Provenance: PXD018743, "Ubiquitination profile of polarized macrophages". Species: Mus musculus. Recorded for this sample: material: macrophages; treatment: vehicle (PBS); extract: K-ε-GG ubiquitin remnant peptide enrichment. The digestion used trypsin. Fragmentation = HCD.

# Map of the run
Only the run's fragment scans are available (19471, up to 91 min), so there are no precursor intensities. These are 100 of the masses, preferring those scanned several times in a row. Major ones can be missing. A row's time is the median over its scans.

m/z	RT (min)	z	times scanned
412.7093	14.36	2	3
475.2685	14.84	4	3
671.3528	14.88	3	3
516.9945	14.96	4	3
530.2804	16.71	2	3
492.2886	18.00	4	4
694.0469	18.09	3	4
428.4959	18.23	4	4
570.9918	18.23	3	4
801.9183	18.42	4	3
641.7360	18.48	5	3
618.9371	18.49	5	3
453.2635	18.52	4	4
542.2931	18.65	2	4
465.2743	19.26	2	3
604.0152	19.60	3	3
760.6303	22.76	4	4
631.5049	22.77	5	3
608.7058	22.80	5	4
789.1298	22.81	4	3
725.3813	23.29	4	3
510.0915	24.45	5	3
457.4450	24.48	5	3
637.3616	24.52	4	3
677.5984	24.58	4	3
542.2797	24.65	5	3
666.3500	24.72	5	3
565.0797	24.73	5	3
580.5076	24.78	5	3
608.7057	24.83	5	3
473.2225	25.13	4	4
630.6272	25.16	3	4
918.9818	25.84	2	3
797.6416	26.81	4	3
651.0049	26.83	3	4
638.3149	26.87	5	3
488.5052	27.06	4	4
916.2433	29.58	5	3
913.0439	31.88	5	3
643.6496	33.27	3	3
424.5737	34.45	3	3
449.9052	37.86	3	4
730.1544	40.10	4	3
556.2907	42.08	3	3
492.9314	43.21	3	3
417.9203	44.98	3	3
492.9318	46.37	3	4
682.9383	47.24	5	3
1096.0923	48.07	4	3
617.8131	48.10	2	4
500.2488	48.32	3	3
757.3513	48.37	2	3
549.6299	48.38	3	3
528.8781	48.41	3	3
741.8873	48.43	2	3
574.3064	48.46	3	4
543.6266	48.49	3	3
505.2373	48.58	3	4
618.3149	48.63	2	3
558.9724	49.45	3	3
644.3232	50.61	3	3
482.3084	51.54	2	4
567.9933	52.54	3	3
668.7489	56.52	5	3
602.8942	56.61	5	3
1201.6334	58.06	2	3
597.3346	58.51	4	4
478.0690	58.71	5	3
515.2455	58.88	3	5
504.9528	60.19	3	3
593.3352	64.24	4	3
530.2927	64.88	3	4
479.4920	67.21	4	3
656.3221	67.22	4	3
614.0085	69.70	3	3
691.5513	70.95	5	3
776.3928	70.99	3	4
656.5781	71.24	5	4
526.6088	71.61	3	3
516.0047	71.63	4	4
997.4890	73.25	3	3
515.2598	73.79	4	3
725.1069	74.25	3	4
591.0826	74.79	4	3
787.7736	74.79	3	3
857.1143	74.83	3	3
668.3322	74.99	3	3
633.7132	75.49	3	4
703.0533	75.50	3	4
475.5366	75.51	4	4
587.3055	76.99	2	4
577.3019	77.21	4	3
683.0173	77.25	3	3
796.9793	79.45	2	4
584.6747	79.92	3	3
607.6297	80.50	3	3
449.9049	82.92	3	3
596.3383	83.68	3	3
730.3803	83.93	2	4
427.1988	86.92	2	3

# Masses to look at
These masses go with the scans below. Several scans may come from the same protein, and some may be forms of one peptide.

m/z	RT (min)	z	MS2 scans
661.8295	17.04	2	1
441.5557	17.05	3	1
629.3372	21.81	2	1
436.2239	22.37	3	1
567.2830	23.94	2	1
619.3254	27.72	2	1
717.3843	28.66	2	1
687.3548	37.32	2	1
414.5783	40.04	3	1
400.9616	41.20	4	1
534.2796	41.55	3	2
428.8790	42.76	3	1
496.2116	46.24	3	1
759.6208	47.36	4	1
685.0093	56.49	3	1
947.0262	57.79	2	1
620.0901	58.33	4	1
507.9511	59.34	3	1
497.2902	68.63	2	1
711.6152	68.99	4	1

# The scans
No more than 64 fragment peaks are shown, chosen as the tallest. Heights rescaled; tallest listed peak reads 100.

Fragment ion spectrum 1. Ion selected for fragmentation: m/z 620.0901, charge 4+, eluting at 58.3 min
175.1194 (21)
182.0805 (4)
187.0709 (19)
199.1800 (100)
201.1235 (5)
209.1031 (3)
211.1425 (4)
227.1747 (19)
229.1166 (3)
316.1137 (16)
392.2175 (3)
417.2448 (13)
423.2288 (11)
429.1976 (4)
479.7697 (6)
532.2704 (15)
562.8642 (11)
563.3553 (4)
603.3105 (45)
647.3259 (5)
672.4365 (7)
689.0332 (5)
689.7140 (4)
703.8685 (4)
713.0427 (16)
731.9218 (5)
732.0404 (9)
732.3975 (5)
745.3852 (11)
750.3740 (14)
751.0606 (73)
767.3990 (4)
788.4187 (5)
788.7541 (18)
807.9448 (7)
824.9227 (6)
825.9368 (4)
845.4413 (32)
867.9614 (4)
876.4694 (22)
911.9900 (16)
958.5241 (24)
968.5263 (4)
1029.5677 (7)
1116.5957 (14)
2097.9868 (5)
Putative peptide: LIGEELAHLKEQSALK[GG]ADLER, very high, 99%
Source protein: Ataxin-3 (Atxn3, Q9CVD2)
Assignments: 199.1800 a2, 751.0606 y19^3, 603.3105 y5, 845.4413 y6, 958.5241 y7, 876.4694 y14^2, 175.1194 y1, 187.0709 GE internal, 227.1747 b2, 788.7541 y20^3, 911.9900 y15^2, 316.1137 GEE internal, 532.2704 y4, 1116.5957 y9, 417.2448 y3, 423.2288 y6^2, 732.0404 y18^3, 807.9448 y13^2, 1029.5677 y8, 479.7697 y7^2, 201.1235 DL-CO internal, 689.0332 y17^3, 968.5263 y16^2, 429.1976 IGEE internal, 867.9614 y14-NH3^2, 209.1031 AH internal, 229.1166 DL internal

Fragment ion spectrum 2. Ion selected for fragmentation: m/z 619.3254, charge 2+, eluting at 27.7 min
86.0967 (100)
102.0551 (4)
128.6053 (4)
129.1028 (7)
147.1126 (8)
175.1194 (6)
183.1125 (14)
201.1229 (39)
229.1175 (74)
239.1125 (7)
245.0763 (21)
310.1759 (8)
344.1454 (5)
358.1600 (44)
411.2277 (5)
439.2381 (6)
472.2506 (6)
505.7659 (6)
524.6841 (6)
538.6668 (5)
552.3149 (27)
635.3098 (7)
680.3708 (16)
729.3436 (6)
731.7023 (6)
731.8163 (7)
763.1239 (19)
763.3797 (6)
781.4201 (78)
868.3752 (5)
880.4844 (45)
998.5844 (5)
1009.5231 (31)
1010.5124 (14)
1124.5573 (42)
Putative peptide: IDEVTQK[GG]YK, very high, 99%
Source protein: HAUS augmin-like complex subunit 7 (Haus7, Q8BKT8)
Assignments: 86.0967 immonium L/I, 781.4201 y5, 229.1175 b2, 880.4844 y6, 358.1600 b3, 1124.5573 y8, 201.1229 a2, 1009.5231 y7, 552.3149 y3, 245.0763 DE internal, 680.3708 y4, 147.1126 y1, 310.1759 y2, 129.1028 y1-H2O, 635.3098 TQK[GG]Y internal, 472.2506 TQK[GG] internal, 344.1454 DEV internal, 102.0551 immonium E

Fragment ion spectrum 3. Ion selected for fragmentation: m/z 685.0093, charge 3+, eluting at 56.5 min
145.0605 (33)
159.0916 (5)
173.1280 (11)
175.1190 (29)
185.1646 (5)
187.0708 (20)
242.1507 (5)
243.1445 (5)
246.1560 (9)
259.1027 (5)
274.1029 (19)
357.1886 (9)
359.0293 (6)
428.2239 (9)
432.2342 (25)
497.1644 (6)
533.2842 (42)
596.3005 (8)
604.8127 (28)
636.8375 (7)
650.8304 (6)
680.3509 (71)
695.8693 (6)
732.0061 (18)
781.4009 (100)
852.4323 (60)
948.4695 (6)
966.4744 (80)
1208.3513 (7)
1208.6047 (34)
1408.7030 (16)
Putative peptide: SGEGNSITVK[GG]NATFTWAR, very high, 99%
Source protein: Multidrug resistance-associated protein 1 (Abcc1, O35379)
Assignments: 781.4009 y6, 966.4744 y8, 680.3509 y5, 852.4323 y7, 533.2842 y4, 1208.6047 y9, 145.0605 b2, 175.1190 y1, 604.8127 y9^2, 432.2342 y3, 187.0708 GE internal, 274.1029 b3, 428.2239 K[GG]NA internal, 357.1886 K[GG]N internal, 246.1560 y2, 596.3005 y9-NH3^2, 695.8693 y11-H2O^2, 948.4695 y8-H2O, 259.1027 GNS internal, 159.0916 immonium W

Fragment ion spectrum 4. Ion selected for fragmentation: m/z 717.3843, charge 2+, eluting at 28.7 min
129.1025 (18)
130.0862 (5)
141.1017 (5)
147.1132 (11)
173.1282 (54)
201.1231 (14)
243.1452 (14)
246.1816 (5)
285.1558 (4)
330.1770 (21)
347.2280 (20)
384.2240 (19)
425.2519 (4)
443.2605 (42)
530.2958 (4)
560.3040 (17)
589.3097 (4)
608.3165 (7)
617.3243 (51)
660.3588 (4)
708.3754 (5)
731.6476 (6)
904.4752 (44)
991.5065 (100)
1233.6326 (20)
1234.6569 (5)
Putative peptide: SIK[GG]SGEGNSITVK, very high, 99%
Source protein: Multidrug resistance-associated protein 1 (Abcc1, O35379)
Assignments: 991.5065 y10, 173.1282 a2, 617.3243 y11^2, 904.4752 y9, 443.2605 b3, 330.1770 K[GG]S internal, 1233.6326 y11, 347.2280 y3, 129.1025 y1-H2O, 201.1231 b2, 147.1132 y1, 608.3165 y11-H2O^2, 246.1816 y2, 708.3754 parent-H2O^2, 130.0862 y1-NH3, 530.2958 b4, 425.2519 b3-H2O

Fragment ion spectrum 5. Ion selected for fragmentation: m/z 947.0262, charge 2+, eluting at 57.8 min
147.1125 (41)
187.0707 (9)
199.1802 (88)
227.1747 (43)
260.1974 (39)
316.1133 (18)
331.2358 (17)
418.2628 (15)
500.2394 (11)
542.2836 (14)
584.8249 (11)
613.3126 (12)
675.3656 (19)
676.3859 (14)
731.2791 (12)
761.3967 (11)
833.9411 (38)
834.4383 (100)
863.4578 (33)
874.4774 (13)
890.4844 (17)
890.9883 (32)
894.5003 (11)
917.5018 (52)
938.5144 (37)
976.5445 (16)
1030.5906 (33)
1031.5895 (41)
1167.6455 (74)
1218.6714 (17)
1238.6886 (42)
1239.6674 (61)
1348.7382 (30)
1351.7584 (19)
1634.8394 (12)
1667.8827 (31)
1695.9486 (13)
Putative peptide: LIGEELAHLK[GG]EQSALK, very high, 99%
Source protein: Ataxin-3 (Atxn3, Q9CVD2)
Assignments: 199.1802 a2, 1167.6455 y9, 917.5018 y7, 227.1747 b2, 1238.6886 y10, 147.1125 y1, 1031.5895 y8 13C, 260.1974 y2, 833.9411 y14^2, 938.5144 parent-NH3^2, 1030.5906 y8, 863.4578 b8, 890.9883 y15^2 13C, 675.3656 y6, 1351.7584 y11, 316.1133 GEE internal, 890.4844 y15^2, 1218.6714 b10, 331.2358 y3, 976.5445 b9, 418.2628 y4, 676.3859 y11^2, 542.2836 b5, 187.0707 GE internal

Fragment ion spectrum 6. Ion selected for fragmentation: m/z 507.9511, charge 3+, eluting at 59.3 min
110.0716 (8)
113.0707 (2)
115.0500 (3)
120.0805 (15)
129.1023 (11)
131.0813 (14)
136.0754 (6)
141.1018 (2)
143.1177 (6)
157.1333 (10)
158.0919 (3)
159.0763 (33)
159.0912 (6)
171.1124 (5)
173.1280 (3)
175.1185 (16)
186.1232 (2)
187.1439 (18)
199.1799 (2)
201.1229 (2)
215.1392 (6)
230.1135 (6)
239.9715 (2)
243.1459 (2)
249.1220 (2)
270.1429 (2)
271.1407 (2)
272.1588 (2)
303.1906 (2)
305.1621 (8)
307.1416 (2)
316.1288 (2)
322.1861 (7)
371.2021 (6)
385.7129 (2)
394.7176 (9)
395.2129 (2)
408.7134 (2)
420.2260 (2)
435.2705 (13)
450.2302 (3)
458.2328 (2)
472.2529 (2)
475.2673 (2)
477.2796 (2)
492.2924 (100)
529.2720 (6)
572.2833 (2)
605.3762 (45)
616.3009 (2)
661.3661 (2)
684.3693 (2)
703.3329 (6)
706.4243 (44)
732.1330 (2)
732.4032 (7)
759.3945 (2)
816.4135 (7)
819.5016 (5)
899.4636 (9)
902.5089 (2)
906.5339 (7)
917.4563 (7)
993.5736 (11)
Putative peptide: TGAGK[GG]SSLTLGLFR, very high, 99%
Source protein: Multidrug resistance-associated protein 1 (Abcc1, O35379)
Assignments: 492.2924 y4, 605.3762 y5, 706.4243 y6, 159.0763 b2, 187.1439 LT-CO internal, 175.1185 y1, 120.0805 immonium F, 131.0813 a2, 435.2705 y3, 993.5736 y9, 899.4636 b9-H2O, 305.1621 y2-NH3, 322.1861 y2, 917.4563 b9, 906.5339 y8, 816.4135 b8, 230.1135 b3, 371.2021 AGK[GG] internal, 143.1177 LG-CO internal, 703.3329 b7, 529.2720 b5, 215.1392 LT internal, 171.1124 LG internal, 819.5016 y7, 173.1280 SL-CO internal, 158.0919 y1-NH3, 450.2302 b9-H2O^2, 458.2328 AGK[GG]S internal, 303.1906 y5^2, 201.1229 SL internal, 616.3009 b6, 272.1588 TLG internal, 475.2673 y4-NH3, 408.7134 b8^2

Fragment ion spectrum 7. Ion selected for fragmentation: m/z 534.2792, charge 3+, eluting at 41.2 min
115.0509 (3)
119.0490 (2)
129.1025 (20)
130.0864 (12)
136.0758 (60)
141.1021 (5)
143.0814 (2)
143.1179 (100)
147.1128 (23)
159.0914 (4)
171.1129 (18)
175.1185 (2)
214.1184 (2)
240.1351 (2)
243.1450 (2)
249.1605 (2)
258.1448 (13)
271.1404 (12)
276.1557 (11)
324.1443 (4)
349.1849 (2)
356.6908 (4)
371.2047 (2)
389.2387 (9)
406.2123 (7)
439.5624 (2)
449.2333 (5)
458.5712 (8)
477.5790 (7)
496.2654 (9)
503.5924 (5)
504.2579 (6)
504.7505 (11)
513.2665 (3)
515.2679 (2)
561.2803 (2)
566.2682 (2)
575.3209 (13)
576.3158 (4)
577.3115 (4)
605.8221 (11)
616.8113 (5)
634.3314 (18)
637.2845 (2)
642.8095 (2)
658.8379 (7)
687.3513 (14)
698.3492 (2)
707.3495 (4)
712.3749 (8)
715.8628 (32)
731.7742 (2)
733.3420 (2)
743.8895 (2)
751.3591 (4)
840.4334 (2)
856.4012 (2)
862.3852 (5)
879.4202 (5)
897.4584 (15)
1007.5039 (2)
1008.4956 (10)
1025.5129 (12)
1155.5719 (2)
Putative peptide: GLYK[GG]QGQHWLEK, very high, 99%
Source protein: Signal peptidase complex catalytic subunit SEC11A (Sec11a, Q9R0P6)
Assignments: 143.1179 a2, 136.0758 immonium Y, 715.8628 y10^2, 147.1128 y1, 129.1025 y1-H2O, 634.3314 y9^2, 171.1129 b2, 897.4584 y7, 687.3513 b5-NH3, 575.3209 y4, 258.1448 y2-H2O, 130.0864 y1-NH3, 1025.5129 y8, 504.7505 b8-H2O^2, 276.1557 y2, 1008.4956 b8-H2O, 389.2387 y3, 712.3749 y5, 477.5790 y10^3, 504.2579 y8-H2O^2, 449.2333 y7^2, 576.3158 b4, 356.6908 y5^2, 707.3495 y10-NH3^2, 159.0914 immonium W, 324.1443 HW internal, 513.2665 y8^2, 1007.5039 y8-H2O, 566.2682 HWLE internal, 371.2047 K[GG]Q internal, 840.4334 y6

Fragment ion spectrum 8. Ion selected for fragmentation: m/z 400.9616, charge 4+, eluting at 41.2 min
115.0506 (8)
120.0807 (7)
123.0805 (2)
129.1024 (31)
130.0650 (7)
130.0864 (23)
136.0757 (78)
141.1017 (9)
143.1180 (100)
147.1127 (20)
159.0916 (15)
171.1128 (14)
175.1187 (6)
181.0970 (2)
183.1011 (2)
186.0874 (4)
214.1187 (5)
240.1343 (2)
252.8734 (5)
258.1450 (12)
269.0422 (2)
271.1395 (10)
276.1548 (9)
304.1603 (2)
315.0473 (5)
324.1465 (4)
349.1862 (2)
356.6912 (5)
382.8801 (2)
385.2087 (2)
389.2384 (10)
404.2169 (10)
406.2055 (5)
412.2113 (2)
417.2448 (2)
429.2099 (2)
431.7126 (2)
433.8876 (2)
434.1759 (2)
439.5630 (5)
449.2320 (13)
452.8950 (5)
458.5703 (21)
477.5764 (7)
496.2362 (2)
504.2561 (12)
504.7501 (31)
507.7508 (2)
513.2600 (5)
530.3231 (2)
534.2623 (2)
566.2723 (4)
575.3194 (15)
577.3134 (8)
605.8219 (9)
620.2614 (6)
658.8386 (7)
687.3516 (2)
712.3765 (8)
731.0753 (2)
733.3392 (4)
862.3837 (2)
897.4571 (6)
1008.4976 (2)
The same neutral mass as scan 7, in a different charge state and at about the same time. Recurring here: scan 7's y3, y4, y5, y5^2, y7, y7^2, y8^2 and y10^3.
Putative peptide: GLYK[GG]QGQHWLEK, very high, 99%
Source protein: Signal peptidase complex catalytic subunit SEC11A (Sec11a, Q9R0P6)
Assignments: 143.1180 a2, 136.0757 immonium Y, 129.1024 y1-H2O, 504.7501 b8-H2O^2, 130.0864 y1-NH3, 147.1127 y1, 575.3194 y4, 159.0916 immonium W, 171.1128 b2, 449.2320 y7^2, 504.2561 y8-H2O^2, 258.1450 y2-H2O, 389.2384 y3, 276.1548 y2, 712.3765 y5, 477.5764 y10^3, 897.4571 y7, 356.6912 y5^2, 513.2600 y8^2, 406.2055 YK[GG] internal, 324.1465 HW internal, 566.2723 HWLE internal, 186.0874 QG internal, 687.3516 b5-NH3, 534.2623 YK[GG]Q internal, 429.2099 WLE internal, 412.2113 y6-NH3^2, 1008.4976 b8-H2O

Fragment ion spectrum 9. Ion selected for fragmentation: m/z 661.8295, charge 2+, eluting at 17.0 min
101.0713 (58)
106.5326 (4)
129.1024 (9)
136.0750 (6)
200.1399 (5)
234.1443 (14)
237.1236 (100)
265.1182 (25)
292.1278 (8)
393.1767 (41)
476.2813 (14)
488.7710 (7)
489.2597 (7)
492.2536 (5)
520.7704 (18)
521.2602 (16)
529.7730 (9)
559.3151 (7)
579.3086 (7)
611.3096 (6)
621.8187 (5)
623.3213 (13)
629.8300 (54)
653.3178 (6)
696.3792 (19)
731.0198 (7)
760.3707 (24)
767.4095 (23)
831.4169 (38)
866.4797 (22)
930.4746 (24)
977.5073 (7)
Putative peptide: TYQVAHM[Oxidation]K[GG]SK, very high, 99%
Source protein: Multidrug resistance-associated protein 1 (Abcc1, O35379)
Assignments: 237.1236 a2, 101.0713 immonium Q, 629.8300 parent-CH4SO^2, 393.1767 b3, 831.4169 y6, 265.1182 b2, 760.3707 y5, 930.4746 y7, 866.4797 y7-CH4SO, 696.3792 y5-CH4SO, 520.7704 y8-H2O^2, 521.2602 y8-NH3^2, 476.2813 y3, 234.1443 y2, 623.3213 y4, 129.1024 y1-H2O, 529.7730 y8^2, 292.1278 YQ internal, 579.3086 y9-CH4SO^2, 136.0750 immonium Y, 653.3178 parent-NH3^2, 611.3096 y9^2, 492.2536 b4

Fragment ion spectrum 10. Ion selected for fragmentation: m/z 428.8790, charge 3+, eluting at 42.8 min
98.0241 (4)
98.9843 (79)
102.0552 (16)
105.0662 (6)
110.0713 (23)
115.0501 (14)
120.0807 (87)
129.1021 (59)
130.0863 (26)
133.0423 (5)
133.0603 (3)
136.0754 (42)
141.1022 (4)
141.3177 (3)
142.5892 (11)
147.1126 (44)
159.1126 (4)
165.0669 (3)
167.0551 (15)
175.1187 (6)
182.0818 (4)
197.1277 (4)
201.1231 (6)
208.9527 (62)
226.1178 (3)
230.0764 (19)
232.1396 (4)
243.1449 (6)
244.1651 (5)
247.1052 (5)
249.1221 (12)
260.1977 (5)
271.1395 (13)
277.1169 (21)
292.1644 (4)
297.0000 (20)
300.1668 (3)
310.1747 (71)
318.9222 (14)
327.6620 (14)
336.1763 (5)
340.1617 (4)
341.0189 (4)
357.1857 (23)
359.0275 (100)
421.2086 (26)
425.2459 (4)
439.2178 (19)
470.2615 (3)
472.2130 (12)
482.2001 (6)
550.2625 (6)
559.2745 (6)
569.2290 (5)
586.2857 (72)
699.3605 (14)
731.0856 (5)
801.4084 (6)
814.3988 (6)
Putative peptide: NK[GG]NDLFEYK, very high, 99%
Source protein: Leucine-zipper-like transcriptional regulator 1 (Lztr1, Q9CQ33)
Assignments: 120.0807 immonium F, 586.2857 y4, 310.1747 y2, 129.1021 y1-H2O, 147.1126 y1, 136.0754 immonium Y, 421.2086 y3-H2O, 130.0863 y1-NH3, 357.1857 b2, 277.1169 FE internal, 230.0764 ND internal, 439.2178 y3, 102.0552 immonium E, 699.3605 y5, 472.2130 K[GG]ND internal, 249.1221 FE-CO internal, 814.3988 y6, 569.2290 b4-NH3, 340.1617 b2-NH3, 292.1644 y2-H2O

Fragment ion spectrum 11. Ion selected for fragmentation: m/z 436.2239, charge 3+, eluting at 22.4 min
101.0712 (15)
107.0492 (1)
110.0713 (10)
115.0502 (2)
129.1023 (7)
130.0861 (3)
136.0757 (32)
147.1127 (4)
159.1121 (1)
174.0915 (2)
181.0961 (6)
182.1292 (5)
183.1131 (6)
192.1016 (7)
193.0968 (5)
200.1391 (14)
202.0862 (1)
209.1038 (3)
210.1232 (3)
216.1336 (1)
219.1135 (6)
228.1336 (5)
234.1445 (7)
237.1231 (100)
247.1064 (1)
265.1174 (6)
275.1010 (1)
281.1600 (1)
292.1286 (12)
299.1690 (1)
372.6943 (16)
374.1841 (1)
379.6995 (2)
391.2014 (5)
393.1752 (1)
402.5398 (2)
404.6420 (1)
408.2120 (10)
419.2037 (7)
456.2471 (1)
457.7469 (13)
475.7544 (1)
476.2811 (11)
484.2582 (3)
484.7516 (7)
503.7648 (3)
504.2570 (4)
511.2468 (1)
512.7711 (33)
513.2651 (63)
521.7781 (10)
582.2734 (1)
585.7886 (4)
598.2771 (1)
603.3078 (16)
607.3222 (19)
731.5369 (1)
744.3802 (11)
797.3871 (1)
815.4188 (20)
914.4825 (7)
Compared with scan 9, the neutral mass is about 15.99 Da lighter. Shared peaks include that scan's b2, b3, y2 and y3. Shifted by that mass, divided by the ion's charge: that scan's y4 to 607.3222, y5 to 744.3802, y6 to 815.4188, y7 to 914.4825, y8^2 to 521.7781.
Putative peptide: TYQVAHMK[GG]SK, very high, 99%
Source protein: Multidrug resistance-associated protein 1 (Abcc1, O35379)
Assignments: 237.1231 a2, 513.2651 y8-NH3^2, 512.7711 y8-H2O^2, 136.0757 immonium Y, 815.4188 y6, 607.3222 y4, 603.3078 y9^2, 372.6943 y5^2, 101.0712 immonium Q, 200.1391 QV-CO internal, 457.7469 y7^2, 292.1286 YQ internal, 744.3802 y5, 476.2811 y3, 110.0713 immonium H, 521.7781 y8^2, 408.2120 y6^2, 129.1023 y1-H2O, 914.4825 y7, 234.1445 y2, 265.1174 b2, 228.1336 QV internal, 147.1127 y1, 209.1038 AH internal, 130.0861 y1-NH3, 402.5398 y9^3, 216.1336 y2-H2O, 374.1841 MK[GG] internal, 247.1064 b2-H2O, 598.2771 HMK[GG]S internal, 511.2468 HMK[GG] internal, 299.1690 QVA internal, 393.1752 b3

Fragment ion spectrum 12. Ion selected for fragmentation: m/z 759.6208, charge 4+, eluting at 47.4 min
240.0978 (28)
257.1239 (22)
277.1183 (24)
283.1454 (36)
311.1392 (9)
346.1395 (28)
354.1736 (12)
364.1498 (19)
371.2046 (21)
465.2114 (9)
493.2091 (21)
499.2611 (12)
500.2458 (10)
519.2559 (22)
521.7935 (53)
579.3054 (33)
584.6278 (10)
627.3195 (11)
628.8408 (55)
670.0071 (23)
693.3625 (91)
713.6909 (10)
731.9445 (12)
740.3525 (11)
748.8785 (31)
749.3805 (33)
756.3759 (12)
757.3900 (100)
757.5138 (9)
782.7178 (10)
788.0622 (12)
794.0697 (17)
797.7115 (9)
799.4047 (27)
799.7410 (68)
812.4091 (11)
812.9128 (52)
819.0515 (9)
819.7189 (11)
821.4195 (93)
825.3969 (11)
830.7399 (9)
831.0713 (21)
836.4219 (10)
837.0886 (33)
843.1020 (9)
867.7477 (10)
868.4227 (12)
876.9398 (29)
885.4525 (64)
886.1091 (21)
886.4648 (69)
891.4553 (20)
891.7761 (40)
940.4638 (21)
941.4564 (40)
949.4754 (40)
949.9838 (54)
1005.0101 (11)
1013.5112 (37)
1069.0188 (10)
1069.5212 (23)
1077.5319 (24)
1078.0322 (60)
Putative peptide: EAYFEK[GG]QQQQQQEVDRPGPLSYPR, very high, 99%
Source protein: Ataxin-3 (Atxn3, Q9CVD2)
Assignments: 757.3900 y13^2, 821.4195 y14^2, 693.3625 y12^2, 799.7410 y19^3 13C, 885.4525 y15^2, 1078.0322 y18^2 13C, 628.8408 y11^2, 949.9838 y16^2 13C, 521.7935 y9^2, 812.9128 y14-NH3^2, 949.4754 y16^2, 1013.5112 y17^2, 283.1454 YF-CO internal, 749.3805 y13-NH3^2 13C, 579.3054 y10^2, 748.8785 y13-NH3^2, 876.9398 y15-NH3^2, 346.1395 b3-H2O, 799.4047 y19^3, 277.1183 FE internal, 1077.5319 y18^2, 1069.5212 y18-NH3^2 13C, 257.1239 QQ internal, 519.2559 FEK[GG] internal, 940.4638 y16-H2O^2, 371.2046 K[GG]Q internal, 493.2091 b4-H2O, 364.1498 b3, 499.2611 K[GG]QQ internal, 812.4091 y14-H2O^2, 627.3195 K[GG]QQQ internal, 1069.0188 y18-NH3^2, 867.7477 b21^3, 500.2458 EK[GG]Q internal, 311.1392 YF internal

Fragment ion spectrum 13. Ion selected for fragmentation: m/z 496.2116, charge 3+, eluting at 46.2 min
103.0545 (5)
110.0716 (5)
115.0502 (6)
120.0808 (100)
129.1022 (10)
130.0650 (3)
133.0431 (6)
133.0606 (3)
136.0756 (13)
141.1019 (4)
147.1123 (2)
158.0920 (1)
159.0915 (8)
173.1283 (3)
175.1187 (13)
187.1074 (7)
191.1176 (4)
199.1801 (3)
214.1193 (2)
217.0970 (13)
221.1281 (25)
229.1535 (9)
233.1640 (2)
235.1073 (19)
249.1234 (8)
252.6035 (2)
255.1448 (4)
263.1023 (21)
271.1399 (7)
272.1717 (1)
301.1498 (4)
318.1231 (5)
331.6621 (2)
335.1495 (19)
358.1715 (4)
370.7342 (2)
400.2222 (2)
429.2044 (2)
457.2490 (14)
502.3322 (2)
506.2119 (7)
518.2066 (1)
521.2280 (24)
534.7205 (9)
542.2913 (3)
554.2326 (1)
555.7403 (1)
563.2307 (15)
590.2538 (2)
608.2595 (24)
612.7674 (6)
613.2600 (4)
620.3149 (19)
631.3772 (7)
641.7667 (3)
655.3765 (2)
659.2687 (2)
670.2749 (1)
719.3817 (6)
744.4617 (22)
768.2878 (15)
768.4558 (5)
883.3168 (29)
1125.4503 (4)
Putative peptide: FDVK[GG]DC[Carbamidomethyl]SWC[Carbamidomethyl]R, very high, 99%
Source protein: Leucine-zipper-like transcriptional regulator 1 (Lztr1, Q9CQ33)
Assignments: 120.0808 immonium F, 883.3168 y6, 521.2280 y3, 608.2595 y4, 263.1023 b2, 235.1073 a2, 335.1495 y2, 768.2878 y5, 563.2307 y7^2, 175.1187 y1, 159.0915 immonium W, 612.7674 y8^2, 133.0431 immonium C(cam), 318.1231 y2-NH3, 358.1715 K[GG]D internal, 1125.4503 y7, 252.6035 y3-NH3^2, 590.2538 y4-H2O, 670.2749 y9^2, 158.0920 y1-NH3

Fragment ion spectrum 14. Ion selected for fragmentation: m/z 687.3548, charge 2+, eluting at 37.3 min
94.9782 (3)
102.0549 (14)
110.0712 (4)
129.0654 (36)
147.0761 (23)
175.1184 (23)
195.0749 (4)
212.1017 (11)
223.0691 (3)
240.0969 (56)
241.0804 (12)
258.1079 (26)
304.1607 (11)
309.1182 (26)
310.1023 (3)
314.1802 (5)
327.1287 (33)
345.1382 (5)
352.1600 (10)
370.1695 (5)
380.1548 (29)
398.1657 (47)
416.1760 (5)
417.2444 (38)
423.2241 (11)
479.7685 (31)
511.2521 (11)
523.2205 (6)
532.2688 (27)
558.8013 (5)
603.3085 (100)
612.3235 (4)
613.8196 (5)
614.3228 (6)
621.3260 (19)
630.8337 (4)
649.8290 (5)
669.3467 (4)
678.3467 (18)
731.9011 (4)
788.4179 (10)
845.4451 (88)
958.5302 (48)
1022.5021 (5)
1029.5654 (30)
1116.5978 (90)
Relative to scan 1, this peptide measures about 1103.64 Da lighter. Recurring here: scan 1's y4, y5, y6, y6^2, y7, y7^2, y8 and y9.
Putative peptide: EQSALK[GG]ADLER, very high, 99%
Source protein: Ataxin-3 (Atxn3, Q9CVD2)
Assignments: 603.3085 y5, 1116.5978 y9, 845.4451 y6, 240.0969 b2-H2O, 958.5302 y7, 398.1657 b4-H2O, 417.2444 y3, 327.1287 b3-H2O, 479.7685 y7^2, 1029.5654 y8, 532.2688 y4, 258.1079 b2, 175.1184 y1, 678.3467 parent-H2O^2, 102.0549 a1, 241.0804 b2-NH3, 304.1607 y2, 423.2241 y6^2, 511.2521 b5-H2O, 614.3228 y10-NH3^2, 416.1760 b4, 345.1382 b3, 558.8013 y9^2, 314.1802 K[GG]A internal

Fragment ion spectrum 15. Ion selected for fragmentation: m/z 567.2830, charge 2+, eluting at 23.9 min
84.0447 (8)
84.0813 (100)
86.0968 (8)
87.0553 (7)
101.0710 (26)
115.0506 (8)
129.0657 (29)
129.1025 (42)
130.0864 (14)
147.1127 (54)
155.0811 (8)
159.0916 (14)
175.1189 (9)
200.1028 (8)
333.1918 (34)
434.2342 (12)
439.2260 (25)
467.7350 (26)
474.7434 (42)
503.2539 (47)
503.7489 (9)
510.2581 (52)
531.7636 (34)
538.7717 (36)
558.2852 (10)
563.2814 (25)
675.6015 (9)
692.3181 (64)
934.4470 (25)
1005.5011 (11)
Putative peptide: AGAK[GG]EETWK, very high, 99%
Source protein: Multidrug resistance-associated protein 1 (Abcc1, O35379)
Assignments: 84.0813 immonium K-NH3, 692.3181 y5, 147.1127 y1, 503.2539 y7^2, 129.1025 y1-H2O, 333.1918 y2, 531.7636 y8^2, 129.0657 b2, 467.7350 y6^2, 101.0710 a2, 563.2814 y4, 130.0864 y1-NH3, 159.0916 immonium W, 1005.5011 y7, 84.0447 immonium E-H2O, 200.1028 b3

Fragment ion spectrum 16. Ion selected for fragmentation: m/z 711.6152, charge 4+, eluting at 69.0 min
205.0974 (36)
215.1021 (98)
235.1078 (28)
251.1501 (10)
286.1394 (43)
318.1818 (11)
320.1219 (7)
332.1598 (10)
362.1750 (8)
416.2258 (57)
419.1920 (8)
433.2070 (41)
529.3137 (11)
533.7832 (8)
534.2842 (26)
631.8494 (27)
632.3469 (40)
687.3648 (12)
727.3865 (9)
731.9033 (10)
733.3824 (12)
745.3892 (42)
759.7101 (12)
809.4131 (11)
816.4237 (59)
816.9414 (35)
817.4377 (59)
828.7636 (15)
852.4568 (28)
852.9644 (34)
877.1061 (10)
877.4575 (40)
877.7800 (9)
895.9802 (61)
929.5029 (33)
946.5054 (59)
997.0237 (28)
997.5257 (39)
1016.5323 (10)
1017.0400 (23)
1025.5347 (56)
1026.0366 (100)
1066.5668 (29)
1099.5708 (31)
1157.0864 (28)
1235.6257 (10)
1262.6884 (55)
Putative peptide: DVFGLDFGTTSAK[GG]QPVHLASELPSGR, very high, 99%
Source protein: Leucine-zipper-like transcriptional regulator 1 (Lztr1, Q9CQ33)
Assignments: 1026.0366 y19^2 13C, 215.1021 b2, 895.9802 y16^2, 817.4377 y14^2 13C, 816.4237 y8, 946.5054 y17^2, 416.2258 y4, 1025.5347 y19^2, 1262.6884 y12, 286.1394 GLD internal, 745.3892 y7, 433.2070 FGLD internal, 632.3469 y12^2 13C, 997.5257 y18^2 13C, 205.0974 FG internal, 816.9414 y14^2, 852.9644 y15^2 13C, 929.5029 y9, 1066.5668 y10, 997.0237 y18^2, 852.4568 y15^2, 631.8494 y12^2, 1017.0400 y19-NH3^2, 687.3648 y13-NH3^2, 529.3137 y5, 318.1818 FGL internal, 877.1061 y24^3, 251.1501 HL internal, 1016.5323 y19-H2O^2, 727.3865 y7-H2O, 362.1750 b3, 419.1920 b4, 533.7832 y10^2, 320.1219 DFG internal

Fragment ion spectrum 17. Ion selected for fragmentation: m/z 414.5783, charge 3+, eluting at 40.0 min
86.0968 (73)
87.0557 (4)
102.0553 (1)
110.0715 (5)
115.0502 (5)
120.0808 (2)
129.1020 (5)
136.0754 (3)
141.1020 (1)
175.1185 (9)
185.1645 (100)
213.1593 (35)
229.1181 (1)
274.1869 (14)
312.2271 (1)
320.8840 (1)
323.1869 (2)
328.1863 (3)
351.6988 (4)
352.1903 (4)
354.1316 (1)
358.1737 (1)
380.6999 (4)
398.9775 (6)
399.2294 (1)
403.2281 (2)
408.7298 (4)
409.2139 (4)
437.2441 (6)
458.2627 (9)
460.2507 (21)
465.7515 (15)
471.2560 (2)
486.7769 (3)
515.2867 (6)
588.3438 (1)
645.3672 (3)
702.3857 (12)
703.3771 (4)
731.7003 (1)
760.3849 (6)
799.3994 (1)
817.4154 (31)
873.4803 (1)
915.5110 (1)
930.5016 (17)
Putative peptide: VIVLDK[GG]GEVR, very high, 99%
Source protein: Multidrug resistance-associated protein 1 (Abcc1, O35379)
Assignments: 185.1645 a2, 86.0968 immonium L/I, 213.1593 b2, 817.4154 y6, 460.2507 y4, 930.5016 y7, 465.7515 y7^2, 274.1869 y2, 702.3857 y5, 175.1185 y1, 515.2867 y8^2, 351.6988 y5^2, 409.2139 y6^2, 328.1863 VLD internal, 403.2281 y3, 471.2560 LDK[GG] internal, 312.2271 b3, 229.1181 LD internal, 102.0553 immonium E, 358.1737 DK[GG] internal, 799.3994 y6-H2O

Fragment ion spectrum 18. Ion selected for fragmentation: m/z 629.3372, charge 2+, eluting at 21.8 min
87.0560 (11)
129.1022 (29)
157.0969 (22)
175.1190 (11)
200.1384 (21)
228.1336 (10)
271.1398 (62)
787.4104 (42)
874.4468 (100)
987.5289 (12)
Putative peptide: GVNLSGGQK[GG]QR, very high, 99%
Source protein: Multidrug resistance-associated protein 1 (Abcc1, O35379)
Assignments: 874.4468 y7, 271.1398 b3, 787.4104 y6, 129.1022 a2, 157.0969 b2, 200.1384 NL-CO internal, 987.5289 y8, 87.0560 immonium N, 175.1190 y1, 228.1336 NL internal

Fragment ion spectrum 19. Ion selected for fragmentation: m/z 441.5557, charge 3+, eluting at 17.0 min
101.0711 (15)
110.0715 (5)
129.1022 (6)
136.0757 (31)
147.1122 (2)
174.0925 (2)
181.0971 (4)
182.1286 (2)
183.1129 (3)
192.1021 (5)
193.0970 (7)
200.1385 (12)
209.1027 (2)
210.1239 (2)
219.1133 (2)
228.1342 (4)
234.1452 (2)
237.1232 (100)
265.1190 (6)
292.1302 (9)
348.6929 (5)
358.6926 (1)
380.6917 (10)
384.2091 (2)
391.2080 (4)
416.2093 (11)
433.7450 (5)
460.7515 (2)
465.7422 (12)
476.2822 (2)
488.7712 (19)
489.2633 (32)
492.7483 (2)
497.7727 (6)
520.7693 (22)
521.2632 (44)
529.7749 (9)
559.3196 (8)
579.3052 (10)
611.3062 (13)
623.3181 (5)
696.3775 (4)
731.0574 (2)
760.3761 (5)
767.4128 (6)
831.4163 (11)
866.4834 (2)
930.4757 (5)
The same neutral mass as scan 9, at another charge and at about the same time. Shared peaks include that scan's y2, y3, y4, y5, y6, y7, y8^2 and y9^2.
Putative peptide: TYQVAHM[Oxidation]K[GG]SK, very high, 99%
Source protein: Multidrug resistance-associated protein 1 (Abcc1, O35379)
Assignments: 237.1232 a2, 521.2632 y8-NH3^2, 136.0757 immonium Y, 520.7693 y8-H2O^2, 101.0711 immonium Q, 611.3062 y9^2, 200.1385 QV-CO internal, 465.7422 y7^2, 416.2093 y6^2, 831.4163 y6, 579.3052 y9-CH4SO^2, 380.6917 y5^2, 292.1302 YQ internal, 529.7749 y8^2, 559.3196 y4-CH4SO, 265.1190 b2, 497.7727 y8-CH4SO^2, 129.1022 y1-H2O, 767.4128 y6-CH4SO, 433.7450 y7-CH4SO^2, 348.6929 y5-CH4SO^2, 110.0715 immonium H, 760.3761 y5, 930.4757 y7, 623.3181 y4, 696.3775 y5-CH4SO, 228.1342 QV internal, 384.2091 y6-CH4SO^2, 476.2822 y3, 234.1452 y2, 209.1027 AH internal, 147.1122 y1, 866.4834 y7-CH4SO

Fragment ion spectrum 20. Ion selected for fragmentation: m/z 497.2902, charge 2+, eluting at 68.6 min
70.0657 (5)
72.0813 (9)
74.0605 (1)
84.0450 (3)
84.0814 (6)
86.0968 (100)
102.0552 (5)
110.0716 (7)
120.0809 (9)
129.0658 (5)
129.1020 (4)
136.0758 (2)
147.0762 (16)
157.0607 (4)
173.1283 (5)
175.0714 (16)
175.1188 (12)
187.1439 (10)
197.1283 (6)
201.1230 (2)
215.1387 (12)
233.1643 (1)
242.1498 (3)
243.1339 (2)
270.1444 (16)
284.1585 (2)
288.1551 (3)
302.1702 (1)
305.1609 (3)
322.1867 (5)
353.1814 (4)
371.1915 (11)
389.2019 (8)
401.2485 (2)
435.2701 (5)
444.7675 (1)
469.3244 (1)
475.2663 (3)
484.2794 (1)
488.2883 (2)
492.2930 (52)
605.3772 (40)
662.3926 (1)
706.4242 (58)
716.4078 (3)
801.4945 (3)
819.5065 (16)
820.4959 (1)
Compared with scan 6, the neutral mass is about 528.27 Da lighter. Recurring here: scan 6's y1, y2, y3, y4, y5, y6 and y7. Shifted by that mass: scan 6's b7 to 175.0714 (b2 here), b8 to 288.1551 (b3 here).
Putative peptide: SSLTLGLFR, very high, 99%
Source protein: Multidrug resistance-associated protein 1 (Abcc1, O35379)
Assignments: 86.0968 immonium L/I, 706.4242 y6, 492.2930 y4, 605.3772 y5, 270.1444 b3-H2O, 819.5065 y7, 175.0714 b2, 147.0762 a2, 175.1188 y1, 215.1387 LT internal, 371.1915 b4-H2O, 187.1439 LT-CO internal, 120.0809 immonium F, 389.2019 b4, 197.1283 LT-H2O internal, 322.1867 y2, 173.1283 SL-CO internal, 435.2701 y3, 157.0607 b2-H2O, 305.1609 y2-NH3, 801.4945 y7-H2O, 288.1551 b3, 475.2663 y4-NH3, 284.1585 SLT-H2O internal, 401.2485 y7-H2O^2, 201.1230 SL internal, 488.2883 parent-H2O^2, 302.1702 SLT internal, 484.2794 b5-H2O, 74.0605 immonium T, 444.7675 y8-H2O^2

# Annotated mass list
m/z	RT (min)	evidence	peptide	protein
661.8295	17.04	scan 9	TYQVAHM[Oxidation]K[GG]SK	Abcc1
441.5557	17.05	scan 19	TYQVAHM[Oxidation]K[GG]SK	Abcc1
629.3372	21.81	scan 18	GVNLSGGQK[GG]QR	Abcc1
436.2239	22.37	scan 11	TYQVAHMK[GG]SK	Abcc1
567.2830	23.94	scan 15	AGAK[GG]EETWK	Abcc1
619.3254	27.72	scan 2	IDEVTQK[GG]YK	Haus7
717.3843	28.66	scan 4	SIK[GG]SGEGNSITVK	Abcc1
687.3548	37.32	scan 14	EQSALK[GG]ADLER	Atxn3
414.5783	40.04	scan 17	VIVLDK[GG]GEVR	Abcc1
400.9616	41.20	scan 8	GLYK[GG]QGQHWLEK	Sec11a
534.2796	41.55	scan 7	GLYK[GG]QGQHWLEK	Sec11a
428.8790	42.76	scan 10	NK[GG]NDLFEYK	Lztr1
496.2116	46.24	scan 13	FDVK[GG]DC[Carbamidomethyl]SWC[Carbamidomethyl]R	Lztr1
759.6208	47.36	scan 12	EAYFEK[GG]QQQQQQEVDRPGPLSYPR	Atxn3
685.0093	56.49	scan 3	SGEGNSITVK[GG]NATFTWAR	Abcc1
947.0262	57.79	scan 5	LIGEELAHLK[GG]EQSALK	Atxn3
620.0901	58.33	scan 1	LIGEELAHLKEQSALK[GG]ADLER	Atxn3
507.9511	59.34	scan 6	TGAGK[GG]SSLTLGLFR	Abcc1
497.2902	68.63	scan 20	SSLTLGLFR	Abcc1
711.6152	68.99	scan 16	DVFGLDFGTTSAK[GG]QPVHLASELPSGR	Lztr1

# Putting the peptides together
- Scans 1, 5, 12 and 14: 4 peptides of Ataxin-3 (Atxn3, Q9CVD2). These scans cover residues 191-211 and 286-309 of its 355 residues.
- Scans 3, 4, 6, 9, 11, 15, 17, 18, 19 and 20: 8 peptides of Multidrug resistance-associated protein 1 (Abcc1, O35379). These scans cover residues 490-499, 635-655, 765-775, 934-942, 1326-1339 and 1494-1503 of its 1528 residues.
- Scans 10, 13 and 16: 3 peptides of Leucine-zipper-like transcriptional regulator 1 (Lztr1, Q9CQ33). These scans cover residues 95-104, 145-153 and 360-385 of its 837 residues.